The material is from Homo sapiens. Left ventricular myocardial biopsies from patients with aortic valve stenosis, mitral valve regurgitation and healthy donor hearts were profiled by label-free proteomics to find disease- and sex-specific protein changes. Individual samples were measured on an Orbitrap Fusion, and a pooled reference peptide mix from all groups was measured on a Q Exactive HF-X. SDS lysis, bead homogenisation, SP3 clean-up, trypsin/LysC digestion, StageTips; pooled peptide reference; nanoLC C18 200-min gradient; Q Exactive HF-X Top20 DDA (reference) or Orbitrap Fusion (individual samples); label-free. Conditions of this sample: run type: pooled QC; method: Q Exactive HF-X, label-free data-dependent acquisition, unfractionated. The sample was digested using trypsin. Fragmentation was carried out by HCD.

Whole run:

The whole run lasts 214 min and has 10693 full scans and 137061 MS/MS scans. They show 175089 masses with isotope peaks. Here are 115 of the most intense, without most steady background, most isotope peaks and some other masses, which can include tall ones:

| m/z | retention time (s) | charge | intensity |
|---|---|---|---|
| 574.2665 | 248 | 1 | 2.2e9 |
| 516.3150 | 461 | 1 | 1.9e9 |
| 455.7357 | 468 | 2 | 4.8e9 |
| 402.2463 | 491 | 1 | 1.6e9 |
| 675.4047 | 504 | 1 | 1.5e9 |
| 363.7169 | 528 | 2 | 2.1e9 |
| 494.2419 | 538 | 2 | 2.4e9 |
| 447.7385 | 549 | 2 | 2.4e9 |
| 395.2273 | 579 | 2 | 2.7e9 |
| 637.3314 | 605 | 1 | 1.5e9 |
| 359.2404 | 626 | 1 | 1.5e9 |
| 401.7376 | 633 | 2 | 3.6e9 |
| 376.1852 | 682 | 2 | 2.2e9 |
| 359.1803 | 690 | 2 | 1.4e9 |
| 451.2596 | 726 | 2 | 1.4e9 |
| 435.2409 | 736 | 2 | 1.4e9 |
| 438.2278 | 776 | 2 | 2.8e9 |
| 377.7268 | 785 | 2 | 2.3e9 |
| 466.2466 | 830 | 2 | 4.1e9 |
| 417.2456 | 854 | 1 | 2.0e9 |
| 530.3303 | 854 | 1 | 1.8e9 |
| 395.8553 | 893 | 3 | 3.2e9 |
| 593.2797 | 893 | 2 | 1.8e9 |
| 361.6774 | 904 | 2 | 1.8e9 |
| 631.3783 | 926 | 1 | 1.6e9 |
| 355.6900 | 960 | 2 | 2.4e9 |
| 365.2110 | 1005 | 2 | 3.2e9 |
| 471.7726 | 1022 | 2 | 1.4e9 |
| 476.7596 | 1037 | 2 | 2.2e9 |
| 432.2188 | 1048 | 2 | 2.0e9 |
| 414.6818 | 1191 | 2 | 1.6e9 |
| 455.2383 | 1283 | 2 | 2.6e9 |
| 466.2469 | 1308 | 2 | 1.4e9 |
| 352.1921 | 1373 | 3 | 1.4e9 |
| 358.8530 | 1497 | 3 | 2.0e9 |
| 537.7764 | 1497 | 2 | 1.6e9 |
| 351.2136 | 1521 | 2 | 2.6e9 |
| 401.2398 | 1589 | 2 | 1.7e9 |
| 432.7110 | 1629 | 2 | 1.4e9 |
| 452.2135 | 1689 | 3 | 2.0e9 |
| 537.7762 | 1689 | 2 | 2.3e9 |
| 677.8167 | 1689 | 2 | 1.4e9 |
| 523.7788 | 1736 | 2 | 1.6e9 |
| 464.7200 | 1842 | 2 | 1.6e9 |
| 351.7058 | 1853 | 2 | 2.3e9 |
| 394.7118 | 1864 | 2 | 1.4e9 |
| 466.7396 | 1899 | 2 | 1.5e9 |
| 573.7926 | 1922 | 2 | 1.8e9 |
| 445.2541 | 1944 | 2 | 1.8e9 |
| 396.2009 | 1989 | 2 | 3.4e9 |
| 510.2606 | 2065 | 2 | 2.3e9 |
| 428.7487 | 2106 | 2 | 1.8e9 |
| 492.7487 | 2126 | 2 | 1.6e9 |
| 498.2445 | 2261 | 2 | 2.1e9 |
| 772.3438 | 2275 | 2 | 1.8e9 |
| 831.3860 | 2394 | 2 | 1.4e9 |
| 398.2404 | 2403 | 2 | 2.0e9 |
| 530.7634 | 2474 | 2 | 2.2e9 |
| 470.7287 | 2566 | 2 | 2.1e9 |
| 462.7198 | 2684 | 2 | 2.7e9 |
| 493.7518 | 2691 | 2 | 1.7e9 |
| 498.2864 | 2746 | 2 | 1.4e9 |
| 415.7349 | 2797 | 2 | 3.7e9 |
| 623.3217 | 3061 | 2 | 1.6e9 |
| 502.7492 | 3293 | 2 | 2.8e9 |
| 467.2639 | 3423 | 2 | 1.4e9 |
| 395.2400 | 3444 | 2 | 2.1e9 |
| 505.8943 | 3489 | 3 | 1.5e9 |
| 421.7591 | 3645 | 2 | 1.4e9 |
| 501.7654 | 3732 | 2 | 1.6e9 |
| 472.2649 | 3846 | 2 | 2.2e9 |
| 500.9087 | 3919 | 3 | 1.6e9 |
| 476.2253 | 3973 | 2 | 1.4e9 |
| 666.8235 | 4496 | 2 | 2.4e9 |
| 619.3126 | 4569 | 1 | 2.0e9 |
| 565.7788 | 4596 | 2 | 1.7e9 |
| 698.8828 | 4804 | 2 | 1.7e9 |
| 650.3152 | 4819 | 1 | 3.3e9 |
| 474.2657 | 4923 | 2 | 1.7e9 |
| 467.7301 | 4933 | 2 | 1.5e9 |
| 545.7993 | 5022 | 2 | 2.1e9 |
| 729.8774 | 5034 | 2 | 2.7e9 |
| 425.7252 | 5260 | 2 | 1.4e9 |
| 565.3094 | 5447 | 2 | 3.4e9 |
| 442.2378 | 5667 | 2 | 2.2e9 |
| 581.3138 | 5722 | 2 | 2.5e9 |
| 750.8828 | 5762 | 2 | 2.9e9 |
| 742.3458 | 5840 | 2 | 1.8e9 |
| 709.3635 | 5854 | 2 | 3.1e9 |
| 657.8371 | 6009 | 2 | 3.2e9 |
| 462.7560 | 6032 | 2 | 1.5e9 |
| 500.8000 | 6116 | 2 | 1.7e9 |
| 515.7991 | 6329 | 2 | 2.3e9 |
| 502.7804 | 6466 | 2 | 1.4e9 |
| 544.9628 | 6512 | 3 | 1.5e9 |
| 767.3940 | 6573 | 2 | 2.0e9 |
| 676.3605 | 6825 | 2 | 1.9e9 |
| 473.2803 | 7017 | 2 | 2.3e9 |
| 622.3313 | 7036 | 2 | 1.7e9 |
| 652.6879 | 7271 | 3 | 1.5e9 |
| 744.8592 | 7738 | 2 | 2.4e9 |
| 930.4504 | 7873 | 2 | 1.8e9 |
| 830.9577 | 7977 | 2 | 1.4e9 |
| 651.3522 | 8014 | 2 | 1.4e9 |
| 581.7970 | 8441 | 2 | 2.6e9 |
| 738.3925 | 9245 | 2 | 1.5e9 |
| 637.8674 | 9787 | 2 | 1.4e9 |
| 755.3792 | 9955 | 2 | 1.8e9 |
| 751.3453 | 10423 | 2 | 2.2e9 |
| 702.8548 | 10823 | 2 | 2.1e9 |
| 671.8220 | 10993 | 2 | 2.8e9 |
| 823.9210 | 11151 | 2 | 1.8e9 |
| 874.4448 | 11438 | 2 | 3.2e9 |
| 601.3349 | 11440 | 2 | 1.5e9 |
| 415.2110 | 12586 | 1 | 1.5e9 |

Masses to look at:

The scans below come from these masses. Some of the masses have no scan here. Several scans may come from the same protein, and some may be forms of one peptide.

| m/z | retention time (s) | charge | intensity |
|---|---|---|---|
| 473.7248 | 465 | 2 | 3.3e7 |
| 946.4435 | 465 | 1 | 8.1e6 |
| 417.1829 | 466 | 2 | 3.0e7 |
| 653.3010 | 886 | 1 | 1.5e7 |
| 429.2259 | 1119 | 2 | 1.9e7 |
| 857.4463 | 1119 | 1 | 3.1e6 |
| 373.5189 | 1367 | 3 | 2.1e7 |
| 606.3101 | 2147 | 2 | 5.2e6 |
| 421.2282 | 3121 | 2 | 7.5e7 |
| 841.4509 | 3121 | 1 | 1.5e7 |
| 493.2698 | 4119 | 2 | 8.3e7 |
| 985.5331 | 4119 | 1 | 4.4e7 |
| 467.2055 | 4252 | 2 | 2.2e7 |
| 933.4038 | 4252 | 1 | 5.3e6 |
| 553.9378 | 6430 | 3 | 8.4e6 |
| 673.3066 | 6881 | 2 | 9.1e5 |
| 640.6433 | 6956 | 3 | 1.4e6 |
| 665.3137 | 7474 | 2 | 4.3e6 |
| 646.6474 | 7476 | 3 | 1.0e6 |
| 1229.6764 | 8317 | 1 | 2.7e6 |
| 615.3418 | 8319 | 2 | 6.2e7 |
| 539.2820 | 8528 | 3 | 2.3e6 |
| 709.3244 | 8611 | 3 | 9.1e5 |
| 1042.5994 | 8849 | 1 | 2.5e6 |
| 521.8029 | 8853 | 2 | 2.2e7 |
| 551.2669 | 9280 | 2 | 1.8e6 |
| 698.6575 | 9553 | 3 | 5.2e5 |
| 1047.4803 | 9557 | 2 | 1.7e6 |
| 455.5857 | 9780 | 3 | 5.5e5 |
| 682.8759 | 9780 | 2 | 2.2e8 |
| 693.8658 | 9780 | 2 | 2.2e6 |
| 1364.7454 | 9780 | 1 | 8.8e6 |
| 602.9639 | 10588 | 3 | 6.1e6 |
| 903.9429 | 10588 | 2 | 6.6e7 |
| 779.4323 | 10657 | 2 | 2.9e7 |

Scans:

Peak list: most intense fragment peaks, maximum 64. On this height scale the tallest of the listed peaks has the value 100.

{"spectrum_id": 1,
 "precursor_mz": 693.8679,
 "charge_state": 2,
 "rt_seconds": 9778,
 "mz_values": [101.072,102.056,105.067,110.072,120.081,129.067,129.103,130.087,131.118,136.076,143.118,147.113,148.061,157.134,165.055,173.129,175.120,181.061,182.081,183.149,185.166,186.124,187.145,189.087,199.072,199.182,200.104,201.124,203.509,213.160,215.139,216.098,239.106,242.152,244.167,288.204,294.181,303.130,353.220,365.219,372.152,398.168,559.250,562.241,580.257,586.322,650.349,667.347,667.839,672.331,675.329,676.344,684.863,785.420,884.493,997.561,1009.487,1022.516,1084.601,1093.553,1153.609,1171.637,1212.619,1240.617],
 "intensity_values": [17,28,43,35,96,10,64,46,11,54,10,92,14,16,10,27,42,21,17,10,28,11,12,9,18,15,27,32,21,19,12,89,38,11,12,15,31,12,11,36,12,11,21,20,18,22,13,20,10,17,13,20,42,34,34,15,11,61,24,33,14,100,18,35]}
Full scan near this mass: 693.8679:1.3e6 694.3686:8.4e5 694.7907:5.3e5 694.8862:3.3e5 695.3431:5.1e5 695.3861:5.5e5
Assignments: 147.113: y1, 294.181: y2, 365.219: y3, 559.250: y5, 672.331: y6, 785.420: y7, 884.493: y8, 997.561: y9, 1084.601: y10, 1171.637: y11, 586.322: y11(2+), 650.349: y12(2+), 216.098: b2, 303.130: b3, 1022.516: b10, 1093.553: b11, 1240.617: b12, 129.103: y1-H2O, 130.087: y1-NH3, 199.072: b2-NH3, 372.152: b4-H2O, 1212.619: a12, 684.863: prec-H2O(2+), 173.129: internal-SL-CO, 185.166: internal-LV-CO, 201.124: internal-SL, 213.160: internal-LV, 101.072: imm(Q), 120.081: imm(F)
Leading candidate: SQSSLVLIGDAFK + a sodium ion in place of a proton (+21.982 Da) (site open) 90%
From: Myomesin-2 (MYOM2, P54296)

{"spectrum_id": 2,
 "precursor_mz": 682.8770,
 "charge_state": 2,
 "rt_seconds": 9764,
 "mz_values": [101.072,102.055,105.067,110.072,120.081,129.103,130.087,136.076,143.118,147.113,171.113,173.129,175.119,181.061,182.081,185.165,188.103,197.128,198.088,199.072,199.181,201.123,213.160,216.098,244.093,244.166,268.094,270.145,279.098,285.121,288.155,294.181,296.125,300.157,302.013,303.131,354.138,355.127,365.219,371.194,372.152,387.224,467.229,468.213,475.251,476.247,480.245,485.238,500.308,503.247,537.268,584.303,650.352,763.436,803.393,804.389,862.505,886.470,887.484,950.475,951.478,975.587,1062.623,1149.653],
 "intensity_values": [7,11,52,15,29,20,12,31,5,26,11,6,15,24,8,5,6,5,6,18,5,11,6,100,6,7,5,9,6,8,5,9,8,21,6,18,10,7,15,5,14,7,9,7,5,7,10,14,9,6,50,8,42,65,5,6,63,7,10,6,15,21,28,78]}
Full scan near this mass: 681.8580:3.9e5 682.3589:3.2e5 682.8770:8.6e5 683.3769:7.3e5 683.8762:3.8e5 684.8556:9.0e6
Against scan 1, this peptide measures about 21.98 Da lighter. Recurring here: that scan's b2, b3, y1, y2 and y3. Moved by the same mass: scan 1's y5 to 537.268, y6 to 650.352, y7 to 763.436, y8 to 862.505, y9 to 975.587.
Assignments: 147.113: y1, 294.181: y2, 365.219: y3, 480.245: y4, 537.268: y5, 650.352: y6, 763.436: y7, 862.505: y8, 975.587: y9, 1062.623: y10, 1149.653: y11, 216.098: b2, 303.131: b3, 503.247: b5, 129.103: y1-H2O, 130.087: y1-NH3, 198.088: b2-H2O, 199.072: b2-NH3, 285.121: b3-H2O, 372.152: b4-H2O, 485.238: b5-H2O, 584.303: b6-H2O, 188.103: a2, 475.251: a5, 143.118: internal-IG-CO, 171.113: internal-IG, 173.129: internal-SL-CO, 185.165: internal-LV-CO, 201.123: internal-SL, 213.160: internal-LV, 244.093: internal-GDA, 270.145: internal-SSL-H2O, 288.155: internal-SSL, 387.224: internal-SSLV, 101.072: imm(Q), 120.081: imm(F)
Leading candidate: SQSSLVLIGDAFK 99%
From: Myomesin-2 (MYOM2, P54296)

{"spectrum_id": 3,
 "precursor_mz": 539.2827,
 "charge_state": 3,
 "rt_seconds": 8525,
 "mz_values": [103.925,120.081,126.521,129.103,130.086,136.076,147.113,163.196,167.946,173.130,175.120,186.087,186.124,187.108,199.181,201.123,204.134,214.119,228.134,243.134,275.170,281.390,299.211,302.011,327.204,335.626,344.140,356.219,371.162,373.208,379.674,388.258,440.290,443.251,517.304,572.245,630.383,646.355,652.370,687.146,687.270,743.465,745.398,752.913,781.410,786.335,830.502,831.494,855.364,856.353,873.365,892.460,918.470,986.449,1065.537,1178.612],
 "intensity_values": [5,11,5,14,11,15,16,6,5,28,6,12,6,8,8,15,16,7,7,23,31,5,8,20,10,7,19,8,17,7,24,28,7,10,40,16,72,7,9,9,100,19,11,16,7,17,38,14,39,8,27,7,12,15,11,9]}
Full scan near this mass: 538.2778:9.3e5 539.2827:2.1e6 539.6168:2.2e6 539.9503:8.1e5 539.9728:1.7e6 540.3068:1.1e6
Assignments: 147.113: y1, 204.134: y2, 275.170: y3, 388.258: y4, 517.304: y5, 630.383: y6, 743.465: y7, 830.502: y8, 572.245: b5, 687.270: b6, 344.140: b6(2+), 786.335: b7, 873.365: b8, 986.449: b9, 129.103: y1-H2O, 130.086: y1-NH3, 186.124: y2-H2O, 187.108: y2-NH3, 335.626: b6-NH3(2+), 855.364: b8-H2O, 856.353: b8-NH3, 173.130: internal-SI-CO, 186.087: internal-GQ, 201.123: internal-SI, 243.134: internal-LE, 356.219: internal-ILE, 443.251: internal-SILE
Leading candidate: DDRGQDVSILEIAGK 99%
From: Myomesin-2 (MYOM2, P54296)

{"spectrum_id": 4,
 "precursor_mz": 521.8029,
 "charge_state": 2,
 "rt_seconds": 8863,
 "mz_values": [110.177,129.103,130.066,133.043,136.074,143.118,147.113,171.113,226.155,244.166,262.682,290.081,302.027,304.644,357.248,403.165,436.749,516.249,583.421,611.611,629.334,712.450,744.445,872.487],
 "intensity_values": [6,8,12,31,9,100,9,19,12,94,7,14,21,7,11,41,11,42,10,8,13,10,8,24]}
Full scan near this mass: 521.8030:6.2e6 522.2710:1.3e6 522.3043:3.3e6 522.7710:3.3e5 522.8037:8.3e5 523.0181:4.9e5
Assignments: 147.113: y1, 244.166: y2, 357.248: y3, 583.421: y5, 712.450: y6, 872.487: y7, 436.749: y7(2+), 171.113: b2, 129.103: y1-H2O, 226.155: y2-H2O, 143.118: a2, 290.081: internal-C[+57.0215]E, 403.165: internal-IC[+57.0215]E, 516.249: internal-IC[+57.0215]EL, 133.043: imm(C(cam))
Leading candidate: GIC[+57.0215]ELLIPK 99%
From: Myomesin-2 (MYOM2, P54296)

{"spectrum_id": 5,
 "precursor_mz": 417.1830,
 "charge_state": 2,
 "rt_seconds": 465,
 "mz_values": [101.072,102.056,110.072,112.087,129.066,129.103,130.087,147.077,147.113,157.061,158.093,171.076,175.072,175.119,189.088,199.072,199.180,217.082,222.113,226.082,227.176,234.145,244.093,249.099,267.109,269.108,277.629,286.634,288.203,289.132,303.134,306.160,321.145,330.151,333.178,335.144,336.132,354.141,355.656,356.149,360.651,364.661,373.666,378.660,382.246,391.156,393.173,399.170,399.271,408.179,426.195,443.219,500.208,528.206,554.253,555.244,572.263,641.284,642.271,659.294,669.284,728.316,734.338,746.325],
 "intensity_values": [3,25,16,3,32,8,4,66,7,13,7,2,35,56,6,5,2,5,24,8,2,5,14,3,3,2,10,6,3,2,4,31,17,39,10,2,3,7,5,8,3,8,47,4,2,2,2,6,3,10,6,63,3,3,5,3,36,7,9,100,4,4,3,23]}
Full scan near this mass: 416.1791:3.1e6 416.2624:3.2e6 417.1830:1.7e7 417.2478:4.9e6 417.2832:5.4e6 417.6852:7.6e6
Assignments: 175.119: y1, 306.160: y2, 443.219: y3, 572.263: y4, 286.634: y4(2+), 659.294: y5, 330.151: y5(2+), 746.325: y6, 373.666: y6(2+), 175.072: b2, 528.206: b5, 158.093: y1-NH3, 289.132: y2-NH3, 426.195: y3-NH3, 554.253: y4-H2O, 277.629: y4-H2O(2+), 641.284: y5-H2O, 642.271: y5-NH3, 321.145: y5-H2O(2+), 728.316: y6-H2O, 364.661: y6-H2O(2+), 157.061: b2-H2O, 244.093: b3-H2O, 147.077: a2, 500.208: a5, 408.179: prec-H2O(2+), 189.088: internal-SE-CO, 199.072: internal-SE-H2O, 217.082: internal-SE, 249.099: internal-EH-H2O, 267.109: internal-EH, 269.108: internal-HM, 336.132: internal-SEH-H2O, 354.141: internal-SEH, 102.056: imm(E), 110.072: imm(H), 112.087: imm(R-NH3)
Leading candidate: SSSEHMR 99%
From: Myomesin-2 (MYOM2, P54296)

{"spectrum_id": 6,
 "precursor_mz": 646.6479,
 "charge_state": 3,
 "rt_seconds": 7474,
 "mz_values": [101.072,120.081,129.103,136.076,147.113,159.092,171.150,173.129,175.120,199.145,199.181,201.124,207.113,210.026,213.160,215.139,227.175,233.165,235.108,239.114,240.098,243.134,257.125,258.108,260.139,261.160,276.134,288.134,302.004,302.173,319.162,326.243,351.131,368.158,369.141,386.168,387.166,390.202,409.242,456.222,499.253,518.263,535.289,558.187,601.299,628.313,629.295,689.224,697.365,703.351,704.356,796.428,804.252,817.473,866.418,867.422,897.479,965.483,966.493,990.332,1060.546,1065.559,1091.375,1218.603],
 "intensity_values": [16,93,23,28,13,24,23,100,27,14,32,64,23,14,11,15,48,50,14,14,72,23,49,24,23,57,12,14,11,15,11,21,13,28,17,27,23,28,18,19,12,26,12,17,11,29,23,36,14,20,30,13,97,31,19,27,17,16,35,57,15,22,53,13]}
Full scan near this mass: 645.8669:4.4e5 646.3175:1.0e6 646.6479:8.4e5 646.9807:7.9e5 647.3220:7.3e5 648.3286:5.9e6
Assignments: 147.113: y1, 319.162: y3, 456.222: y4, 697.365: y6, 796.428: y7, 897.479: y8, 1060.546: y9, 1218.603: y11, 235.108: b2, 129.103: y1-H2O, 390.202: y7-NH3(2+), 601.299: y11-NH3(2+), 207.113: a2, 101.072: imm(Q), 120.081: imm(F), 136.076: imm(Y)
Leading candidate: FSIENEGTYTVQIHDGK 99%
From: Myomesin-2 (MYOM2, P54296)

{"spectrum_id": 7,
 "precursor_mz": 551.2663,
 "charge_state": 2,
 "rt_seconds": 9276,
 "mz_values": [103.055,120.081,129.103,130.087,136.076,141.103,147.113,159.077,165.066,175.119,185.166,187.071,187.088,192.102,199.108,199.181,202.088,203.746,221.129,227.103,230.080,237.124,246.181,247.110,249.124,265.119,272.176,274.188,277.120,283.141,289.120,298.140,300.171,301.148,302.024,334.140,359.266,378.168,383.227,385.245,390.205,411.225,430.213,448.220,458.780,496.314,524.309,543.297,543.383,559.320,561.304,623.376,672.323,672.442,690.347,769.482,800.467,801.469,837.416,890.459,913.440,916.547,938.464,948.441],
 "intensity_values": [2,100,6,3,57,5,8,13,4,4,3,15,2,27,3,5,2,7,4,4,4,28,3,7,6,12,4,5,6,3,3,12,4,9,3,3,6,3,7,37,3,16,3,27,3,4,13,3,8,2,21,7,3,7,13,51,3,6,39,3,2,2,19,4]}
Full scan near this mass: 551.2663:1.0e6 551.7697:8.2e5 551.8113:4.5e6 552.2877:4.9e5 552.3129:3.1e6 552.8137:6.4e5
Assignments: 147.113: y1, 301.148: y3, 448.220: y4, 561.304: y5, 690.347: y6, 837.416: y7, 938.464: y8, 265.119: b2, 129.103: y1-H2O, 130.087: y1-NH3, 283.141: y3-H2O, 430.213: y4-H2O, 543.297: y5-H2O, 247.110: b2-H2O, 237.124: a2, 221.129: internal-TF-CO, 249.124: internal-TF, 277.120: internal-FE, 378.168: internal-TFE, 390.205: internal-FEI, 120.081: imm(F), 136.076: imm(Y)
Leading candidate: YTFEIFD[-18.0106]GK 90%
From: Myomesin-2 (MYOM2, P54296)

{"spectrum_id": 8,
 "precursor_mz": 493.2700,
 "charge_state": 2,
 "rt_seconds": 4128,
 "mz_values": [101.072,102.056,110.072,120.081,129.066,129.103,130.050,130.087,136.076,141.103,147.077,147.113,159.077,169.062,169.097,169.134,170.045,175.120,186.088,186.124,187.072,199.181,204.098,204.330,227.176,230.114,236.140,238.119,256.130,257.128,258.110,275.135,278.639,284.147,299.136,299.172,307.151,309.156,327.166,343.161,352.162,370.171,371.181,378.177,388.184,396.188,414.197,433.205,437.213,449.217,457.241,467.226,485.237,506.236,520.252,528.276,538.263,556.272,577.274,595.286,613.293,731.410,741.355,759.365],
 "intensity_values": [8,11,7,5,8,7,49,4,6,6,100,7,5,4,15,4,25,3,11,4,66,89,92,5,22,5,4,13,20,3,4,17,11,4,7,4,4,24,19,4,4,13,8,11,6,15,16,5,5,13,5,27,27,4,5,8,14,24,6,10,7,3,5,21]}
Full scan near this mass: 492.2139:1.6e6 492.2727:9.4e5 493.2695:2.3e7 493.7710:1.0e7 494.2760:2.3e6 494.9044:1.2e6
Assignments: 147.077: y1, 204.098: y2, 275.135: y3, 433.205: y5, 759.365: y9, 227.176: b2, 129.066: y1-H2O, 130.050: y1-NH3, 186.088: y2-H2O, 187.072: y2-NH3, 258.110: y3-NH3, 741.355: y9-H2O, 199.181: a2, 141.103: internal-PA-CO, 159.077: internal-AS, 169.097: internal-PA, 230.114: internal-ASA, 238.119: internal-PAS-H2O, 256.130: internal-PAS, 327.166: internal-PASA, 414.197: internal-PASAS, 485.237: internal-PASASA, 101.072: imm(Q)
Leading candidate: LIPASASAAGQ 99%
From: Myomesin-2 (MYOM2, P54296)

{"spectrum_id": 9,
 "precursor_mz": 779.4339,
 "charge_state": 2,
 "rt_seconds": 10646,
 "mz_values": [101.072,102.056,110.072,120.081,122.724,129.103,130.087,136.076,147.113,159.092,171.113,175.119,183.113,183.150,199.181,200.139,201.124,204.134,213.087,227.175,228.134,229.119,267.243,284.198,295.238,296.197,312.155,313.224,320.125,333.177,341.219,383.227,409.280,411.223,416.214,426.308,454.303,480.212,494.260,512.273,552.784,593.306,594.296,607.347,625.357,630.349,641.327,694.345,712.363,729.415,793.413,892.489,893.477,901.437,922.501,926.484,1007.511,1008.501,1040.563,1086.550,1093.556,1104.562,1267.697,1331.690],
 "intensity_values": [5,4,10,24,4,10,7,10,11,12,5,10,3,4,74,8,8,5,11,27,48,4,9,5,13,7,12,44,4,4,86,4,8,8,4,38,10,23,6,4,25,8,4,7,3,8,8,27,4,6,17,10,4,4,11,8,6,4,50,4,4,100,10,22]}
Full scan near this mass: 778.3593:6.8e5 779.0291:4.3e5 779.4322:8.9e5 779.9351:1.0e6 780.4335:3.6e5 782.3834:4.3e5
Assignments: 147.113: y1, 204.134: y2, 333.177: y3, 480.212: y4, 694.345: y6, 793.413: y7, 892.489: y8, 1007.511: y9, 1104.562: y10, 552.784: y10(2+), 1331.690: y13, 227.175: b2, 284.198: b3, 341.219: b4, 454.303: b5, 129.103: y1-H2O, 130.087: y1-NH3, 416.214: y4-CH4SO, 630.349: y6-CH4SO, 729.415: y7-CH4SO, 1040.563: y10-CH4SO, 1086.550: y10-H2O, 1267.697: y13-CH4SO, 199.181: a2, 313.224: a4, 426.308: a5, 171.113: internal-IG, 183.113: internal-VT-H2O, 201.124: internal-VT, 213.087: internal-PD, 228.134: internal-IGG, 312.155: internal-PDV, 411.223: internal-PDVV, 512.273: internal-PDVVT, 625.357: internal-PDVVTI, 102.056: imm(E)
Leading candidate: LIGGLPDVVTIM[+15.9949]EGK 99%
From: Myomesin-2 (MYOM2, P54296)

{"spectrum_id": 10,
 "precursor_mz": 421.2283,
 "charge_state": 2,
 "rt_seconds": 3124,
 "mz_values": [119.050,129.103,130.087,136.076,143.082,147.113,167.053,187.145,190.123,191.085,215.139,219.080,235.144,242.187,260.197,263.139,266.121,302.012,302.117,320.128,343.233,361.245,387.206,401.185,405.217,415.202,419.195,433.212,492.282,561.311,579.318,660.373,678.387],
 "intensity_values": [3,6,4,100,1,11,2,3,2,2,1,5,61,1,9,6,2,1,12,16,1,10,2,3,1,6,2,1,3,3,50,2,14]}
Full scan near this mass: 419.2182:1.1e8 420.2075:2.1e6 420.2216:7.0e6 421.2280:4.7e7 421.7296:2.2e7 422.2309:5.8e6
Assignments: 147.113: y1, 260.197: y2, 361.245: y3, 492.282: y4, 579.318: y5, 678.387: y6, 263.139: b2, 129.103: y1-H2O, 130.087: y1-NH3, 242.187: y2-H2O, 343.233: y3-H2O, 561.311: y5-H2O, 660.373: y6-H2O, 235.144: a2, 187.145: internal-TI-CO, 191.085: internal-SM-CO, 215.139: internal-TI, 219.080: internal-SM, 302.117: internal-SMT-H2O, 320.128: internal-SMT, 419.195: internal-VSMT, 433.212: internal-SMTI, 136.076: imm(Y)
Leading candidate: YVSMTIK 99%
From: Myomesin-2 (MYOM2, P54296)

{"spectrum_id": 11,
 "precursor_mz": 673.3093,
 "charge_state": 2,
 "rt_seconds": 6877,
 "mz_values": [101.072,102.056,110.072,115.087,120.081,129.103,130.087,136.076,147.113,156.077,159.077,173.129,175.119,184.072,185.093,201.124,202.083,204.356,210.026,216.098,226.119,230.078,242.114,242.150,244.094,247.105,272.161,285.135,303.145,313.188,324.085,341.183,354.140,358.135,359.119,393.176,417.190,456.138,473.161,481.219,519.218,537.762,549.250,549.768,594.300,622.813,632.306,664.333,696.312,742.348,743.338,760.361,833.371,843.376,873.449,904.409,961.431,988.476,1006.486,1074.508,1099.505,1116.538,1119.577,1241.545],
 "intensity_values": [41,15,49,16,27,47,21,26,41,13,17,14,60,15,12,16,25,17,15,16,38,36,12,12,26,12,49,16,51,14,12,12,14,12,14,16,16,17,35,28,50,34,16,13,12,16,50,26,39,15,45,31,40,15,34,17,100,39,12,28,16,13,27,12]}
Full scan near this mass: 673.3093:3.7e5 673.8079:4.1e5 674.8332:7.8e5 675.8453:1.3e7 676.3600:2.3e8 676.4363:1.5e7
Assignments: 303.145: y2, 519.218: y4, 632.306: y5, 760.361: y6, 873.449: y7, 988.476: y8, 1116.538: y9, 230.078: b2, 358.135: b3, 473.161: b4, 285.135: y2-H2O, 742.348: y6-H2O, 743.338: y6-NH3, 1099.505: y9-NH3, 549.768: y9-H2O(2+), 456.138: b4-NH3, 202.083: a2, 354.140: internal-SEH, 359.119: internal-DQD, 101.072: imm(Q), 102.056: imm(E), 110.072: imm(H), 120.081: imm(F)
Leading candidate: NDQDIQLSEHF 99%
From: Myomesin-2 (MYOM2, P54296)

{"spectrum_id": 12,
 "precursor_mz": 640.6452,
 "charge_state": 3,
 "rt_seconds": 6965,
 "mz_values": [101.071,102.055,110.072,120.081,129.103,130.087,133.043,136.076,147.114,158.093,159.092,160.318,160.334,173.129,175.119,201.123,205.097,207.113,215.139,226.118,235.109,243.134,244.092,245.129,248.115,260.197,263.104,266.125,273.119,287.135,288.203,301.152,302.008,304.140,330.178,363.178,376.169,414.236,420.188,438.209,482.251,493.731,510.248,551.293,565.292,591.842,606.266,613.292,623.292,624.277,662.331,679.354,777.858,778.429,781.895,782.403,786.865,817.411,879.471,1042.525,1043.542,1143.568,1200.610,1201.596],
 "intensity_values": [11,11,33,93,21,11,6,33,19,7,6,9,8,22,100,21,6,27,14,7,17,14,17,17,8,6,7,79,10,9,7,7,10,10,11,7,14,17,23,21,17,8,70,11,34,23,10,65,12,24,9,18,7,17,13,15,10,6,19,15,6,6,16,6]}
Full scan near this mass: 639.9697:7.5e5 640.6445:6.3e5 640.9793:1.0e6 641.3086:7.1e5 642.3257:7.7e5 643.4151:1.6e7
Compared with scan 6, the neutral mass is about 18.01 Da lighter. Recurring here: that scan's b2 and y1. Shifted by that mass: scan 6's y3 to 301.152, y4 to 438.209, y6 to 679.354, y7 to 778.429, y8 to 879.471.
Assignments: 147.114: y1, 301.152: y3, 438.209: y4, 551.293: y5, 679.354: y6, 778.429: y7, 879.471: y8, 1042.525: y9, 1143.568: y10, 1200.610: y11, 786.865: y14(2+), 235.109: b2, 129.103: y1-H2O, 130.087: y1-NH3, 662.331: y6-NH3, 777.858: y14-H2O(2+), 330.178: b3-H2O, 207.113: a2, 101.071: imm(Q), 102.055: imm(E), 110.072: imm(H), 120.081: imm(F), 136.076: imm(Y)
Leading candidate: FSIENEGTYTVQIHD[-18.0106]GK 85%
From: Myomesin-2 (MYOM2, P54296)

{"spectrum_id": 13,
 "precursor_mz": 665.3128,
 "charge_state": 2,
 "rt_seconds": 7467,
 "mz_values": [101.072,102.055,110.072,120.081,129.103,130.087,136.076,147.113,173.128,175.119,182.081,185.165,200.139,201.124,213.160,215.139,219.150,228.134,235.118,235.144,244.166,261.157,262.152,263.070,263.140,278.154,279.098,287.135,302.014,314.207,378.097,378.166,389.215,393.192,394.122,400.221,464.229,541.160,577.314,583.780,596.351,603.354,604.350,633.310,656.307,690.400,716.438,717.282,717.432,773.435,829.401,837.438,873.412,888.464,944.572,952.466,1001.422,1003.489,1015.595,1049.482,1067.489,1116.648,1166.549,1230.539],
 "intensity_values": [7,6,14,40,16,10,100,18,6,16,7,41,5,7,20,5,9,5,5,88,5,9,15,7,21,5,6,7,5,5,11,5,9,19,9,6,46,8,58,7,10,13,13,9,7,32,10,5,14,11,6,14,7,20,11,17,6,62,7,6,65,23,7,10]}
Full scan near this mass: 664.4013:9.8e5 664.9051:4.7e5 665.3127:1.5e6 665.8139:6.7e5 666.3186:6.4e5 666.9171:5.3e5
Assignments: 175.119: y1, 262.152: y2, 393.192: y3, 464.229: y4, 577.314: y5, 690.400: y6, 837.438: y7, 952.466: y8, 1067.489: y9, 263.140: b2, 378.166: b3, 773.435: y7-CH4SO, 888.464: y8-CH4SO, 1003.489: y9-CH4SO, 1049.482: y9-H2O, 1166.549: y10-CH4SO, 235.144: a2, 656.307: prec-H2O(2+), 263.070: internal-DM[+15.9949], 279.098: internal-YD, 378.097: internal-DDM[+15.9949], 541.160: internal-YDDM[+15.9949], 136.076: imm(Y)
Leading candidate: VYDDM[+15.9949]ILAMSR 99%
From: Myomesin-2 (MYOM2, P54296)

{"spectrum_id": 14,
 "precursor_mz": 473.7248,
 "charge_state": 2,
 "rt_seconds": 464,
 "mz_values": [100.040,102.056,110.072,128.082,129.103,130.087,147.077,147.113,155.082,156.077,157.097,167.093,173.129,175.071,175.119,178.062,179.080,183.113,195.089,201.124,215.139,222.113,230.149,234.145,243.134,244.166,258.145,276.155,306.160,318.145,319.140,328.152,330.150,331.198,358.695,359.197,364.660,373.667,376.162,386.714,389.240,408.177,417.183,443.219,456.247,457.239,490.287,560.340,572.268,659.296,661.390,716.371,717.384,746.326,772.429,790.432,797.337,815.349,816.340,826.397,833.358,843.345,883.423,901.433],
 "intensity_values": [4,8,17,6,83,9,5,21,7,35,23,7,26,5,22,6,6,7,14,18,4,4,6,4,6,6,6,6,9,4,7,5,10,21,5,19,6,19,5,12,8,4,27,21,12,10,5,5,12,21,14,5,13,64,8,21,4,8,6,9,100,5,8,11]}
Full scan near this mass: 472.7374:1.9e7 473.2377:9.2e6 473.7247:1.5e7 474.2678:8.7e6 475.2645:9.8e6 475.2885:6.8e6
Relative to scan 5, the neutral mass is about 113.08 Da heavier. The two peak together, so the shorter may have broken off the longer in the ion source. The peaks in common include scan 5's y1, y2, y3, y4, y5, y5(2+), y6 and y6(2+).
Assignments: 175.119: y1, 306.160: y2, 443.219: y3, 572.268: y4, 659.296: y5, 330.150: y5(2+), 746.326: y6, 373.667: y6(2+), 833.358: y7, 417.183: y7(2+), 201.124: b2, 364.660: y6-H2O(2+), 815.349: y7-H2O, 408.177: y7-H2O(2+), 183.113: b2-H2O, 173.129: a2, 147.077: internal-SS-CO, 175.071: internal-SS, 102.056: imm(E), 110.072: imm(H)
Leading candidate: ISSSEHMR 99%
From: Myomesin-2 (MYOM2, P54296)

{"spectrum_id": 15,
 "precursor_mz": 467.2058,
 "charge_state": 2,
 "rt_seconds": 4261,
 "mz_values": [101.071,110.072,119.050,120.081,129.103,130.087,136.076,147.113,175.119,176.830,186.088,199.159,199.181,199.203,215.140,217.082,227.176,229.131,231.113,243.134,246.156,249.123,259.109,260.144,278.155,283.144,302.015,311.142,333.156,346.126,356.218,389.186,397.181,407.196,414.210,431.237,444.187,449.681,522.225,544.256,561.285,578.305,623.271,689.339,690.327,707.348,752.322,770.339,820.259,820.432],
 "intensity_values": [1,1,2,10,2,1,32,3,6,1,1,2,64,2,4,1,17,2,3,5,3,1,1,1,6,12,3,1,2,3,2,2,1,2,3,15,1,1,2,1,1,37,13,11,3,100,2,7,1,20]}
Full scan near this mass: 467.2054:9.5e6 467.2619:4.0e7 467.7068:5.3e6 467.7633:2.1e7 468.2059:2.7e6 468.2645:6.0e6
Assignments: 147.113: y1, 278.155: y2, 407.196: y3, 522.225: y4, 623.271: y5, 770.339: y6, 311.142: b2, 129.103: y1-H2O, 130.087: y1-NH3, 260.144: y2-H2O, 389.186: y3-H2O, 752.322: y6-H2O, 283.144: a2, 346.126: internal-TDE, 120.081: imm(F), 136.076: imm(Y)
Leading candidate: YFTDEMK 99%
From: Myomesin-2 (MYOM2, P54296)
Looks chimeric with: IIEFGQAR, charge 2, m/z 467.26; its peaks: 175.119: y1, 227.176: b2, 246.156: y2, 356.218: b3, 431.237: y4, 578.305: y5, 707.348: y6, 820.432: y7

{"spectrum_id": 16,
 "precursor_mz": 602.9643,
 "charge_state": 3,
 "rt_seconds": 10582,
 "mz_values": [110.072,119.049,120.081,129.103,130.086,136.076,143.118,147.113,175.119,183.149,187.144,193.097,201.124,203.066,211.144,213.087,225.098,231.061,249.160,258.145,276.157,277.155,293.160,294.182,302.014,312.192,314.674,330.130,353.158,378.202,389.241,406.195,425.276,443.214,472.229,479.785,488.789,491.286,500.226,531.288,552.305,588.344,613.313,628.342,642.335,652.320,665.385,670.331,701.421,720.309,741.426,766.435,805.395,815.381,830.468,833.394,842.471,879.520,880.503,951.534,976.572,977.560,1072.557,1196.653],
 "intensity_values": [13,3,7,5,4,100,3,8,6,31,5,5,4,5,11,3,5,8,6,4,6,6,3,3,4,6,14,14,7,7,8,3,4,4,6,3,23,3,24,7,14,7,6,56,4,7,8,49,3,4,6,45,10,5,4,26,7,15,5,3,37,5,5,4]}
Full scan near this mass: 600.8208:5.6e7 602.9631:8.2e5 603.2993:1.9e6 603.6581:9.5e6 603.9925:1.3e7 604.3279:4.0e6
Assignments: 175.119: y1, 531.288: y4, 628.342: y5, 314.674: y5(2+), 741.426: y6, 842.471: y7, 1072.557: y9, 231.061: b2, 330.130: b3, 443.214: b4, 203.066: a2, 294.182: internal-TLP-H2O, 312.192: internal-TLP, 406.195: internal-LYE, 136.076: imm(Y)
Leading candidate: DDVLYETETLPNLER 99%
From: Myomesin-2 (MYOM2, P54296)
Looks chimeric with: HSQFIGYPITLYLEK, charge 3, m/z 603.66; its peaks: 147.113: y1, 225.098: b2, 276.157: y2, 353.158: b3, 389.241: y3, 500.226: b4, 552.305: y4, 613.313: b5, 665.385: y5, 670.331: b6, 766.435: y6, 833.394: b7, 879.520: y7, 976.572: y8, 1196.653: y10

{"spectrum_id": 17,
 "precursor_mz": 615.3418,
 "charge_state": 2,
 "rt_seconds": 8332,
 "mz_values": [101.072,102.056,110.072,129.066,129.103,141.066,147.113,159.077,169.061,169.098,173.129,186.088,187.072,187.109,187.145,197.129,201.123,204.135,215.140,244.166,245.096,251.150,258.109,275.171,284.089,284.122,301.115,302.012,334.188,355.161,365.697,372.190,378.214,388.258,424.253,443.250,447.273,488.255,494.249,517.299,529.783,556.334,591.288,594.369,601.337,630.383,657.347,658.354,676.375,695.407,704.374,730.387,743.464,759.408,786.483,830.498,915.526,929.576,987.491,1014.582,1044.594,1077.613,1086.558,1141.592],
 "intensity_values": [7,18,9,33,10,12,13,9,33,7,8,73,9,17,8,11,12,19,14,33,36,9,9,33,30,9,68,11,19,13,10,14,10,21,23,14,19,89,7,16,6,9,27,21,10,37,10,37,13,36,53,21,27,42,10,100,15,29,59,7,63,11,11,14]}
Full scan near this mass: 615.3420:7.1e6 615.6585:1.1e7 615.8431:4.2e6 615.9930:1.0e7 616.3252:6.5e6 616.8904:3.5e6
Compared with scan 3, the neutral mass is about 386.16 Da lighter. The peaks in common include scan 3's y1, y2, y3, y4, y5, y6, y7 and y8. Shifted by that mass: scan 3's b5 to 186.088 (b2 here), b6 to 301.115 (b3 here).
Assignments: 147.113: y1, 204.135: y2, 275.171: y3, 388.258: y4, 517.299: y5, 630.383: y6, 743.464: y7, 830.498: y8, 929.576: y9, 1044.594: y10, 186.088: b2, 301.115: b3, 129.103: y1-H2O, 187.109: y2-NH3, 169.061: b2-NH3, 284.089: b3-NH3, 443.250: internal-SILE, 101.072: imm(Q), 102.056: imm(E)
Leading candidate: GQDVSILEIAGK 99%
From: Myomesin-2 (MYOM2, P54296)

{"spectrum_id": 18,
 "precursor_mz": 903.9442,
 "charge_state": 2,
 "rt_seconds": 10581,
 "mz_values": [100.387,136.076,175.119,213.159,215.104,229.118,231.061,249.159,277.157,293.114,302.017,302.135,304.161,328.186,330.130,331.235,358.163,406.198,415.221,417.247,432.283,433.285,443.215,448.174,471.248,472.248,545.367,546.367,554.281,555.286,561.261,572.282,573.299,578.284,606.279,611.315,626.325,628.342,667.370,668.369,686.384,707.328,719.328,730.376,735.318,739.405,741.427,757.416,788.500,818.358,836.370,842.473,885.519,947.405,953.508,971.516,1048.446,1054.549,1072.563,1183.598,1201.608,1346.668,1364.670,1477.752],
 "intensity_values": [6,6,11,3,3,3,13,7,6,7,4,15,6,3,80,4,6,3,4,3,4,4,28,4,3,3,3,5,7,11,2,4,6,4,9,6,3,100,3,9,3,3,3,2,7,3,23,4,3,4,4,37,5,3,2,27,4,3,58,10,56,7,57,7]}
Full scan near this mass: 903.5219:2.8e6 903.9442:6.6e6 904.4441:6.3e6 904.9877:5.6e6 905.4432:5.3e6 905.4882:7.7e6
The same neutral mass as scan 16, at another charge and at about the same time. Shared peaks include that scan's b2, b3, b4, y1, y5, y6, y7 and y9.
Assignments: 175.119: y1, 304.161: y2, 417.247: y3, 628.342: y5, 741.427: y6, 842.473: y7, 971.516: y8, 1072.563: y9, 1201.608: y10, 1364.670: y11, 1477.752: y12, 231.061: b2, 330.130: b3, 443.215: b4, 606.279: b5, 735.318: b6, 836.370: b7, 611.315: y5-NH3, 953.508: y8-H2O, 1054.549: y9-H2O, 1183.598: y10-H2O, 1346.668: y11-H2O, 730.376: y12-H2O(2+), 818.358: b7-H2O, 947.405: b8-H2O, 1048.446: b9-H2O, 302.135: a3, 415.221: a4, 578.284: a5, 707.328: a6, 213.159: internal-VL, 215.104: internal-DV, 249.159: internal-LY-CO, 277.157: internal-LY, 293.114: internal-YE, 328.186: internal-DVL, 406.198: internal-LYE, 136.076: imm(Y)
Leading candidate: DDVLYETETLPNLER 99%
From: Myomesin-2 (MYOM2, P54296)

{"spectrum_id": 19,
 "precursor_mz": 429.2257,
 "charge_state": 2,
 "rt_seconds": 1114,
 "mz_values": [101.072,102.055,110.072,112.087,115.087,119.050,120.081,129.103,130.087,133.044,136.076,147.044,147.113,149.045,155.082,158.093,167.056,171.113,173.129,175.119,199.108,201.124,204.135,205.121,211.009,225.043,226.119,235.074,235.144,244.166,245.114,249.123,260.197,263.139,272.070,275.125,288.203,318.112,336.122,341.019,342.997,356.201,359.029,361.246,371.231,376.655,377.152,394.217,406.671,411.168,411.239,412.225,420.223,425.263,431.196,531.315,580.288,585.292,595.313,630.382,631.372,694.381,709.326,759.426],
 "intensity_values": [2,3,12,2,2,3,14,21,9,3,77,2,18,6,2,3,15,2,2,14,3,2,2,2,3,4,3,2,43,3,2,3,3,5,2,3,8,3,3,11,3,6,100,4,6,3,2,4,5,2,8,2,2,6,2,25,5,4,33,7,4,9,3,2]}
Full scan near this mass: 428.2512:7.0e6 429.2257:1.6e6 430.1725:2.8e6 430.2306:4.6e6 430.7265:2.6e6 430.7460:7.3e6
Relative to scan 10, this peptide measures about 15.99 Da heavier. Shared peaks include that scan's b2, y1, y2 and y3. Shifted by that mass: scan 10's y5 to 595.313, y6 to 694.381.
Assignments: 147.113: y1, 260.197: y2, 361.246: y3, 595.313: y5, 694.381: y6, 263.139: b2, 129.103: y1-H2O, 130.087: y1-NH3, 531.315: y5-CH4SO, 630.382: y6-CH4SO, 235.144: a2, 420.223: prec-H2O(2+), 318.112: internal-SM[+15.9949]T-H2O, 336.122: internal-SM[+15.9949]T, 136.076: imm(Y)
Leading candidate: YVSM[+15.9949]TIK 99%
From: Myomesin-2 (MYOM2, P54296)

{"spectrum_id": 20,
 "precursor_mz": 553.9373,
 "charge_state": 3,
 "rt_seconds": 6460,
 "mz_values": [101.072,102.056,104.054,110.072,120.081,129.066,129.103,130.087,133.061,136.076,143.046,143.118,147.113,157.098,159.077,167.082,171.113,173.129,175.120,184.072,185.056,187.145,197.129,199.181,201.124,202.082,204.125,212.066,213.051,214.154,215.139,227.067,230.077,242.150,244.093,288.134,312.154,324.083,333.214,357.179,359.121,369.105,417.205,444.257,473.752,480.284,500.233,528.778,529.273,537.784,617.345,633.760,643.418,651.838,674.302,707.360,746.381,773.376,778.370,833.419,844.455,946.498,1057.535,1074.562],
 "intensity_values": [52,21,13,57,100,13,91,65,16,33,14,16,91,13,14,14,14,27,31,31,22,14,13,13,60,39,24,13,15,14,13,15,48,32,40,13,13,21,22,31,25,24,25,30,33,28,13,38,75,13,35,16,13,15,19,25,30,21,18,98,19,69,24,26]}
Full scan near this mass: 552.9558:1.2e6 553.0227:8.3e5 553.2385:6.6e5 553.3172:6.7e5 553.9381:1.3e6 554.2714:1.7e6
Relative to scan 11, this peptide measures about 314.19 Da heavier. Recurring here: scan 11's b2. Moved by the same mass: that scan's y2 to 617.345 (y5 here), y4 to 833.419 (y7 here), y5 to 946.498 (y8 here), y6 to 1074.562 (y9 here).
Assignments: 147.113: y1, 333.214: y3, 480.284: y4, 617.345: y5, 746.381: y6, 833.419: y7, 417.205: y7(2+), 946.498: y8, 473.752: y8(2+), 1074.562: y9, 537.784: y9(2+), 651.838: y11(2+), 773.376: y13(2+), 230.077: b2, 129.103: y1-H2O, 130.087: y1-NH3, 1057.535: y9-NH3, 528.778: y9-H2O(2+), 529.273: y9-NH3(2+), 707.360: y12-NH3(2+), 212.066: b2-H2O, 213.051: b2-NH3, 202.082: a2, 173.129: internal-LS-CO, 201.124: internal-LS, 214.154: internal-IQ-CO, 242.150: internal-IQ, 244.093: internal-DQ, 357.179: internal-QDI, 359.121: internal-DQD, 101.072: imm(Q), 102.056: imm(E), 110.072: imm(H), 120.081: imm(F)
Leading candidate: NDQDIQLSEHFSVK 99%
From: Myomesin-2 (MYOM2, P54296)

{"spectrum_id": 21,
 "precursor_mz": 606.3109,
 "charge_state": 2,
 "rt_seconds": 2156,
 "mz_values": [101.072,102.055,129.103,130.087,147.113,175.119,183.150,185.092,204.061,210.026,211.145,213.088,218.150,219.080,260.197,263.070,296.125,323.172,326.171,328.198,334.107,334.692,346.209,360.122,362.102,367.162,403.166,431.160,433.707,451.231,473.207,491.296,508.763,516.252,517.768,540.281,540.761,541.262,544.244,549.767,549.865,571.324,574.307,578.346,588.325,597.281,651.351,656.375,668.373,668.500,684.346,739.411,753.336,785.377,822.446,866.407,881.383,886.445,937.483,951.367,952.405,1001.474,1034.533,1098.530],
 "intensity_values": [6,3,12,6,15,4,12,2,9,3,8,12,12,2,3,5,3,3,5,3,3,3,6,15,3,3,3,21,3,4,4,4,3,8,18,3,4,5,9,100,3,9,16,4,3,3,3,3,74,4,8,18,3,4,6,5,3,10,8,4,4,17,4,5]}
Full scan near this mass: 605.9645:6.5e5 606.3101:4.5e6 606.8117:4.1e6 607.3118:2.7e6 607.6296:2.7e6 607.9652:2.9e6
Assignments: 147.113: y1, 218.150: y2, 346.209: y3, 571.324: y5, 668.373: y6, 334.692: y6(2+), 739.411: y7, 886.445: y8, 1001.474: y9, 1098.530: y10, 549.767: y10(2+), 211.145: b2, 326.171: b3, 473.207: b4, 544.244: b5, 866.407: b8, 129.103: y1-H2O, 130.087: y1-NH3, 328.198: y3-H2O, 651.351: y6-NH3, 822.446: y8-CH4SO, 1034.533: y10-CH4SO, 517.768: y10-CH4SO(2+), 540.761: y10-H2O(2+), 183.150: a2, 516.252: a5, 574.307: prec-CH4SO(2+), 185.092: internal-PD-CO, 213.088: internal-PD, 219.080: internal-M[+15.9949]A, 263.070: internal-DM[+15.9949], 323.172: internal-PPQ, 334.107: internal-DM[+15.9949]A, 360.122: internal-PDM[+15.9949], 431.160: internal-PDM[+15.9949]A, 451.231: internal-PPQQ, 101.072: imm(Q), 541.262: y10-H2O(2+) isotope
Leading candidate: IPDM[+15.9949]APPQQAK 99%
From: Myomesin-2 (MYOM2, P54296)

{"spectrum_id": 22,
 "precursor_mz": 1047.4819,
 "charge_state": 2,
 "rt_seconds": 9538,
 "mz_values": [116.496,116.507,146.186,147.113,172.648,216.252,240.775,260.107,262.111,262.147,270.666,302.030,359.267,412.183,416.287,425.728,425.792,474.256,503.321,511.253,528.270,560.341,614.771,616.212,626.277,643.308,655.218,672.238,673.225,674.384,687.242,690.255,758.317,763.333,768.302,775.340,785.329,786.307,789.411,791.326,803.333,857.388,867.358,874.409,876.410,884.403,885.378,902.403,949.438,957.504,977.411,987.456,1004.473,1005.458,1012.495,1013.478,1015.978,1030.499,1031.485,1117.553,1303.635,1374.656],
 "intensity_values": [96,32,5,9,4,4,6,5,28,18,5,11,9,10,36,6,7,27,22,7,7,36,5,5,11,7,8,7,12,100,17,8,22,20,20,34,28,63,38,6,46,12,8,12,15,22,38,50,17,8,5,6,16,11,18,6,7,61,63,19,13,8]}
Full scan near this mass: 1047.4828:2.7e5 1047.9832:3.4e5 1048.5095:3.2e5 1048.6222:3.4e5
Assignments: 147.113: y1, 474.256: y4, 763.333: y6, 876.410: y7, 1004.473: y8, 1117.553: y9, 1303.635: y10, 1374.656: y11, 791.326: b8, 977.411: b9, 987.456: y8-NH3, 643.308: y10-H2O(2+)
Leading candidate: IGGSEEM[+15.9949]AWLQIC[+57.0215]EPTEK 90%
From: Myomesin-2 (MYOM2, P54296)

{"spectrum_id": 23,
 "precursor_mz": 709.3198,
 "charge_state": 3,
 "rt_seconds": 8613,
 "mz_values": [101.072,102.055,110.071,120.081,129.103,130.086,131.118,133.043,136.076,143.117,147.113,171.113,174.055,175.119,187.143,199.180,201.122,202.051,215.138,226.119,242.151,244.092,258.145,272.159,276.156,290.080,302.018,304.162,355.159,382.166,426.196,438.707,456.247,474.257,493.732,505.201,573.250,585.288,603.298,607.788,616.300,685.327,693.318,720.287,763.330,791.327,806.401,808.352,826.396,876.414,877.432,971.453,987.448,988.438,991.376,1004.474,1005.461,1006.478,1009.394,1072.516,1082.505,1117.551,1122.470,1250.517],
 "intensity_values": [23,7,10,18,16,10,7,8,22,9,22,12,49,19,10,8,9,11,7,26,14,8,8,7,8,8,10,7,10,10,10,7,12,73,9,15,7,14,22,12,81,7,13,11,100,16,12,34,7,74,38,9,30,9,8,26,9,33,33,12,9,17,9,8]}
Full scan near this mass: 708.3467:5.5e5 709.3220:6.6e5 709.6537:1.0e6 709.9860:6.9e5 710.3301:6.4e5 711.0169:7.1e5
Compared with scan 22, this peptide measures about 31.99 Da heavier. Recurring here: scan 22's b8, y1, y4, y6, y7, y8 and y9. Shifted by that mass: that scan's b9 to 1009.394.
Assignments: 147.113: y1, 276.156: y2, 474.257: y4, 603.298: y5, 763.330: y6, 382.166: y6(2+), 876.414: y7, 438.707: y7(2+), 1004.474: y8, 1117.551: y9, 171.113: b2, 573.250: b6, 720.287: b7, 791.327: b8, 1009.394: b9, 1122.470: b10, 129.103: y1-H2O, 130.086: y1-NH3, 258.145: y2-H2O, 456.247: y4-H2O, 585.288: y5-H2O, 987.448: y8-NH3, 493.732: y8-H2O(2+), 426.196: b5-H2O, 991.376: b9-H2O, 143.117: a2, 242.151: internal-LQ, 290.080: internal-C[+57.0215]E, 101.072: imm(Q), 102.055: imm(E), 133.043: imm(C(cam))
Leading candidate: IGGSEEM[+15.9949]AW[+31.9898]LQIC[+57.0215]EPTEK 90%
From: Myomesin-2 (MYOM2, P54296)

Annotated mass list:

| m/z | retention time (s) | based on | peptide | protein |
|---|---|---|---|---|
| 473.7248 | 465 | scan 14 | ISSSEHMR | MYOM2 |
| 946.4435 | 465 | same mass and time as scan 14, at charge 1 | ISSSEHMR | MYOM2 |
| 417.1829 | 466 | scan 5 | SSSEHMR | MYOM2 |
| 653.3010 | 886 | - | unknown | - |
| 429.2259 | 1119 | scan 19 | YVSM[+15.9949]TIK | MYOM2 |
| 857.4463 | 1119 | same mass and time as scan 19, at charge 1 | YVSM[+15.9949]TIK | MYOM2 |
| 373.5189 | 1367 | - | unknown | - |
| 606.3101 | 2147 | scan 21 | IPDM[+15.9949]APPQQAK | MYOM2 |
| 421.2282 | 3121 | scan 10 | YVSMTIK | MYOM2 |
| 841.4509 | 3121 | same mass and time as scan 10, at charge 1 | YVSMTIK | MYOM2 |
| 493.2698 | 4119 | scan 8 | LIPASASAAGQ | MYOM2 |
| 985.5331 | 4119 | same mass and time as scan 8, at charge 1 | LIPASASAAGQ | MYOM2 |
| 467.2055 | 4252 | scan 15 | YFTDEMK | MYOM2 |
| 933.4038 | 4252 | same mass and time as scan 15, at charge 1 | YFTDEMK | MYOM2 |
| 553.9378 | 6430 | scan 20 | NDQDIQLSEHFSVK | MYOM2 |
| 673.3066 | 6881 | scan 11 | NDQDIQLSEHF | MYOM2 |
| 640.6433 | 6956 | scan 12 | FSIENEGTYTVQIHD[-18.0106]GK | MYOM2 |
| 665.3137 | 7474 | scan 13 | VYDDM[+15.9949]ILAMSR | MYOM2 |
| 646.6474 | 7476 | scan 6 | FSIENEGTYTVQIHDGK | MYOM2 |
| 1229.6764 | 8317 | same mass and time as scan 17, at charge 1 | GQDVSILEIAGK | MYOM2 |
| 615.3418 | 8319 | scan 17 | GQDVSILEIAGK | MYOM2 |
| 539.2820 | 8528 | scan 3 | DDRGQDVSILEIAGK | MYOM2 |
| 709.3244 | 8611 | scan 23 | IGGSEEM[+15.9949]AW[+31.9898]LQIC[+57.0215]EPTEK | MYOM2 |
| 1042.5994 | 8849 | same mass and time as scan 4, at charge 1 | GIC[+57.0215]ELLIPK | MYOM2 |
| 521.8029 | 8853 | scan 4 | GIC[+57.0215]ELLIPK | MYOM2 |
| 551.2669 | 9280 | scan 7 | YTFEIFD[-18.0106]GK | MYOM2 |
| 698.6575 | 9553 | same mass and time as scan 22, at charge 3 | IGGSEEM[+15.9949]AWLQIC[+57.0215]EPTEK | MYOM2 |
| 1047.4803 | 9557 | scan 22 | IGGSEEM[+15.9949]AWLQIC[+57.0215]EPTEK | MYOM2 |
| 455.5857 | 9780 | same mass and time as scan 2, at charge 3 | SQSSLVLIGDAFK | MYOM2 |
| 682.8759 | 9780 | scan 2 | SQSSLVLIGDAFK | MYOM2 |
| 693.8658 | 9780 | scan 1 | SQSSLVLIGDAFK and a sodium ion in place of a proton (+21.982 Da), position not fixed by the fragments | MYOM2 |
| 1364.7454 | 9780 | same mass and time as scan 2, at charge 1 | SQSSLVLIGDAFK | MYOM2 |
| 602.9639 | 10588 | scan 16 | DDVLYETETLPNLER | MYOM2 |
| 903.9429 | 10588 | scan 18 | DDVLYETETLPNLER | MYOM2 |
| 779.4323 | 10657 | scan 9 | LIGGLPDVVTIM[+15.9949]EGK | MYOM2 |

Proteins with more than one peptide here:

- Scans 1, 2, 3, 4, 5, 6, 7, 8, 9, 10, 11, 12, 13, 14, 15, 16, 17, 18, 19, 20, 21, 22 and 23: 18 peptides of Myomesin-2 (MYOM2, P54296). These scans cover residues 1080-1096, 1099-1111, 1166-1189, 1204-1229, 1255-1261, 1271-1296, 1301-1309, 1346-1360, 1381-1394, 1400-1406, 1442-1452 and 1455-1465 of its 1465 residues.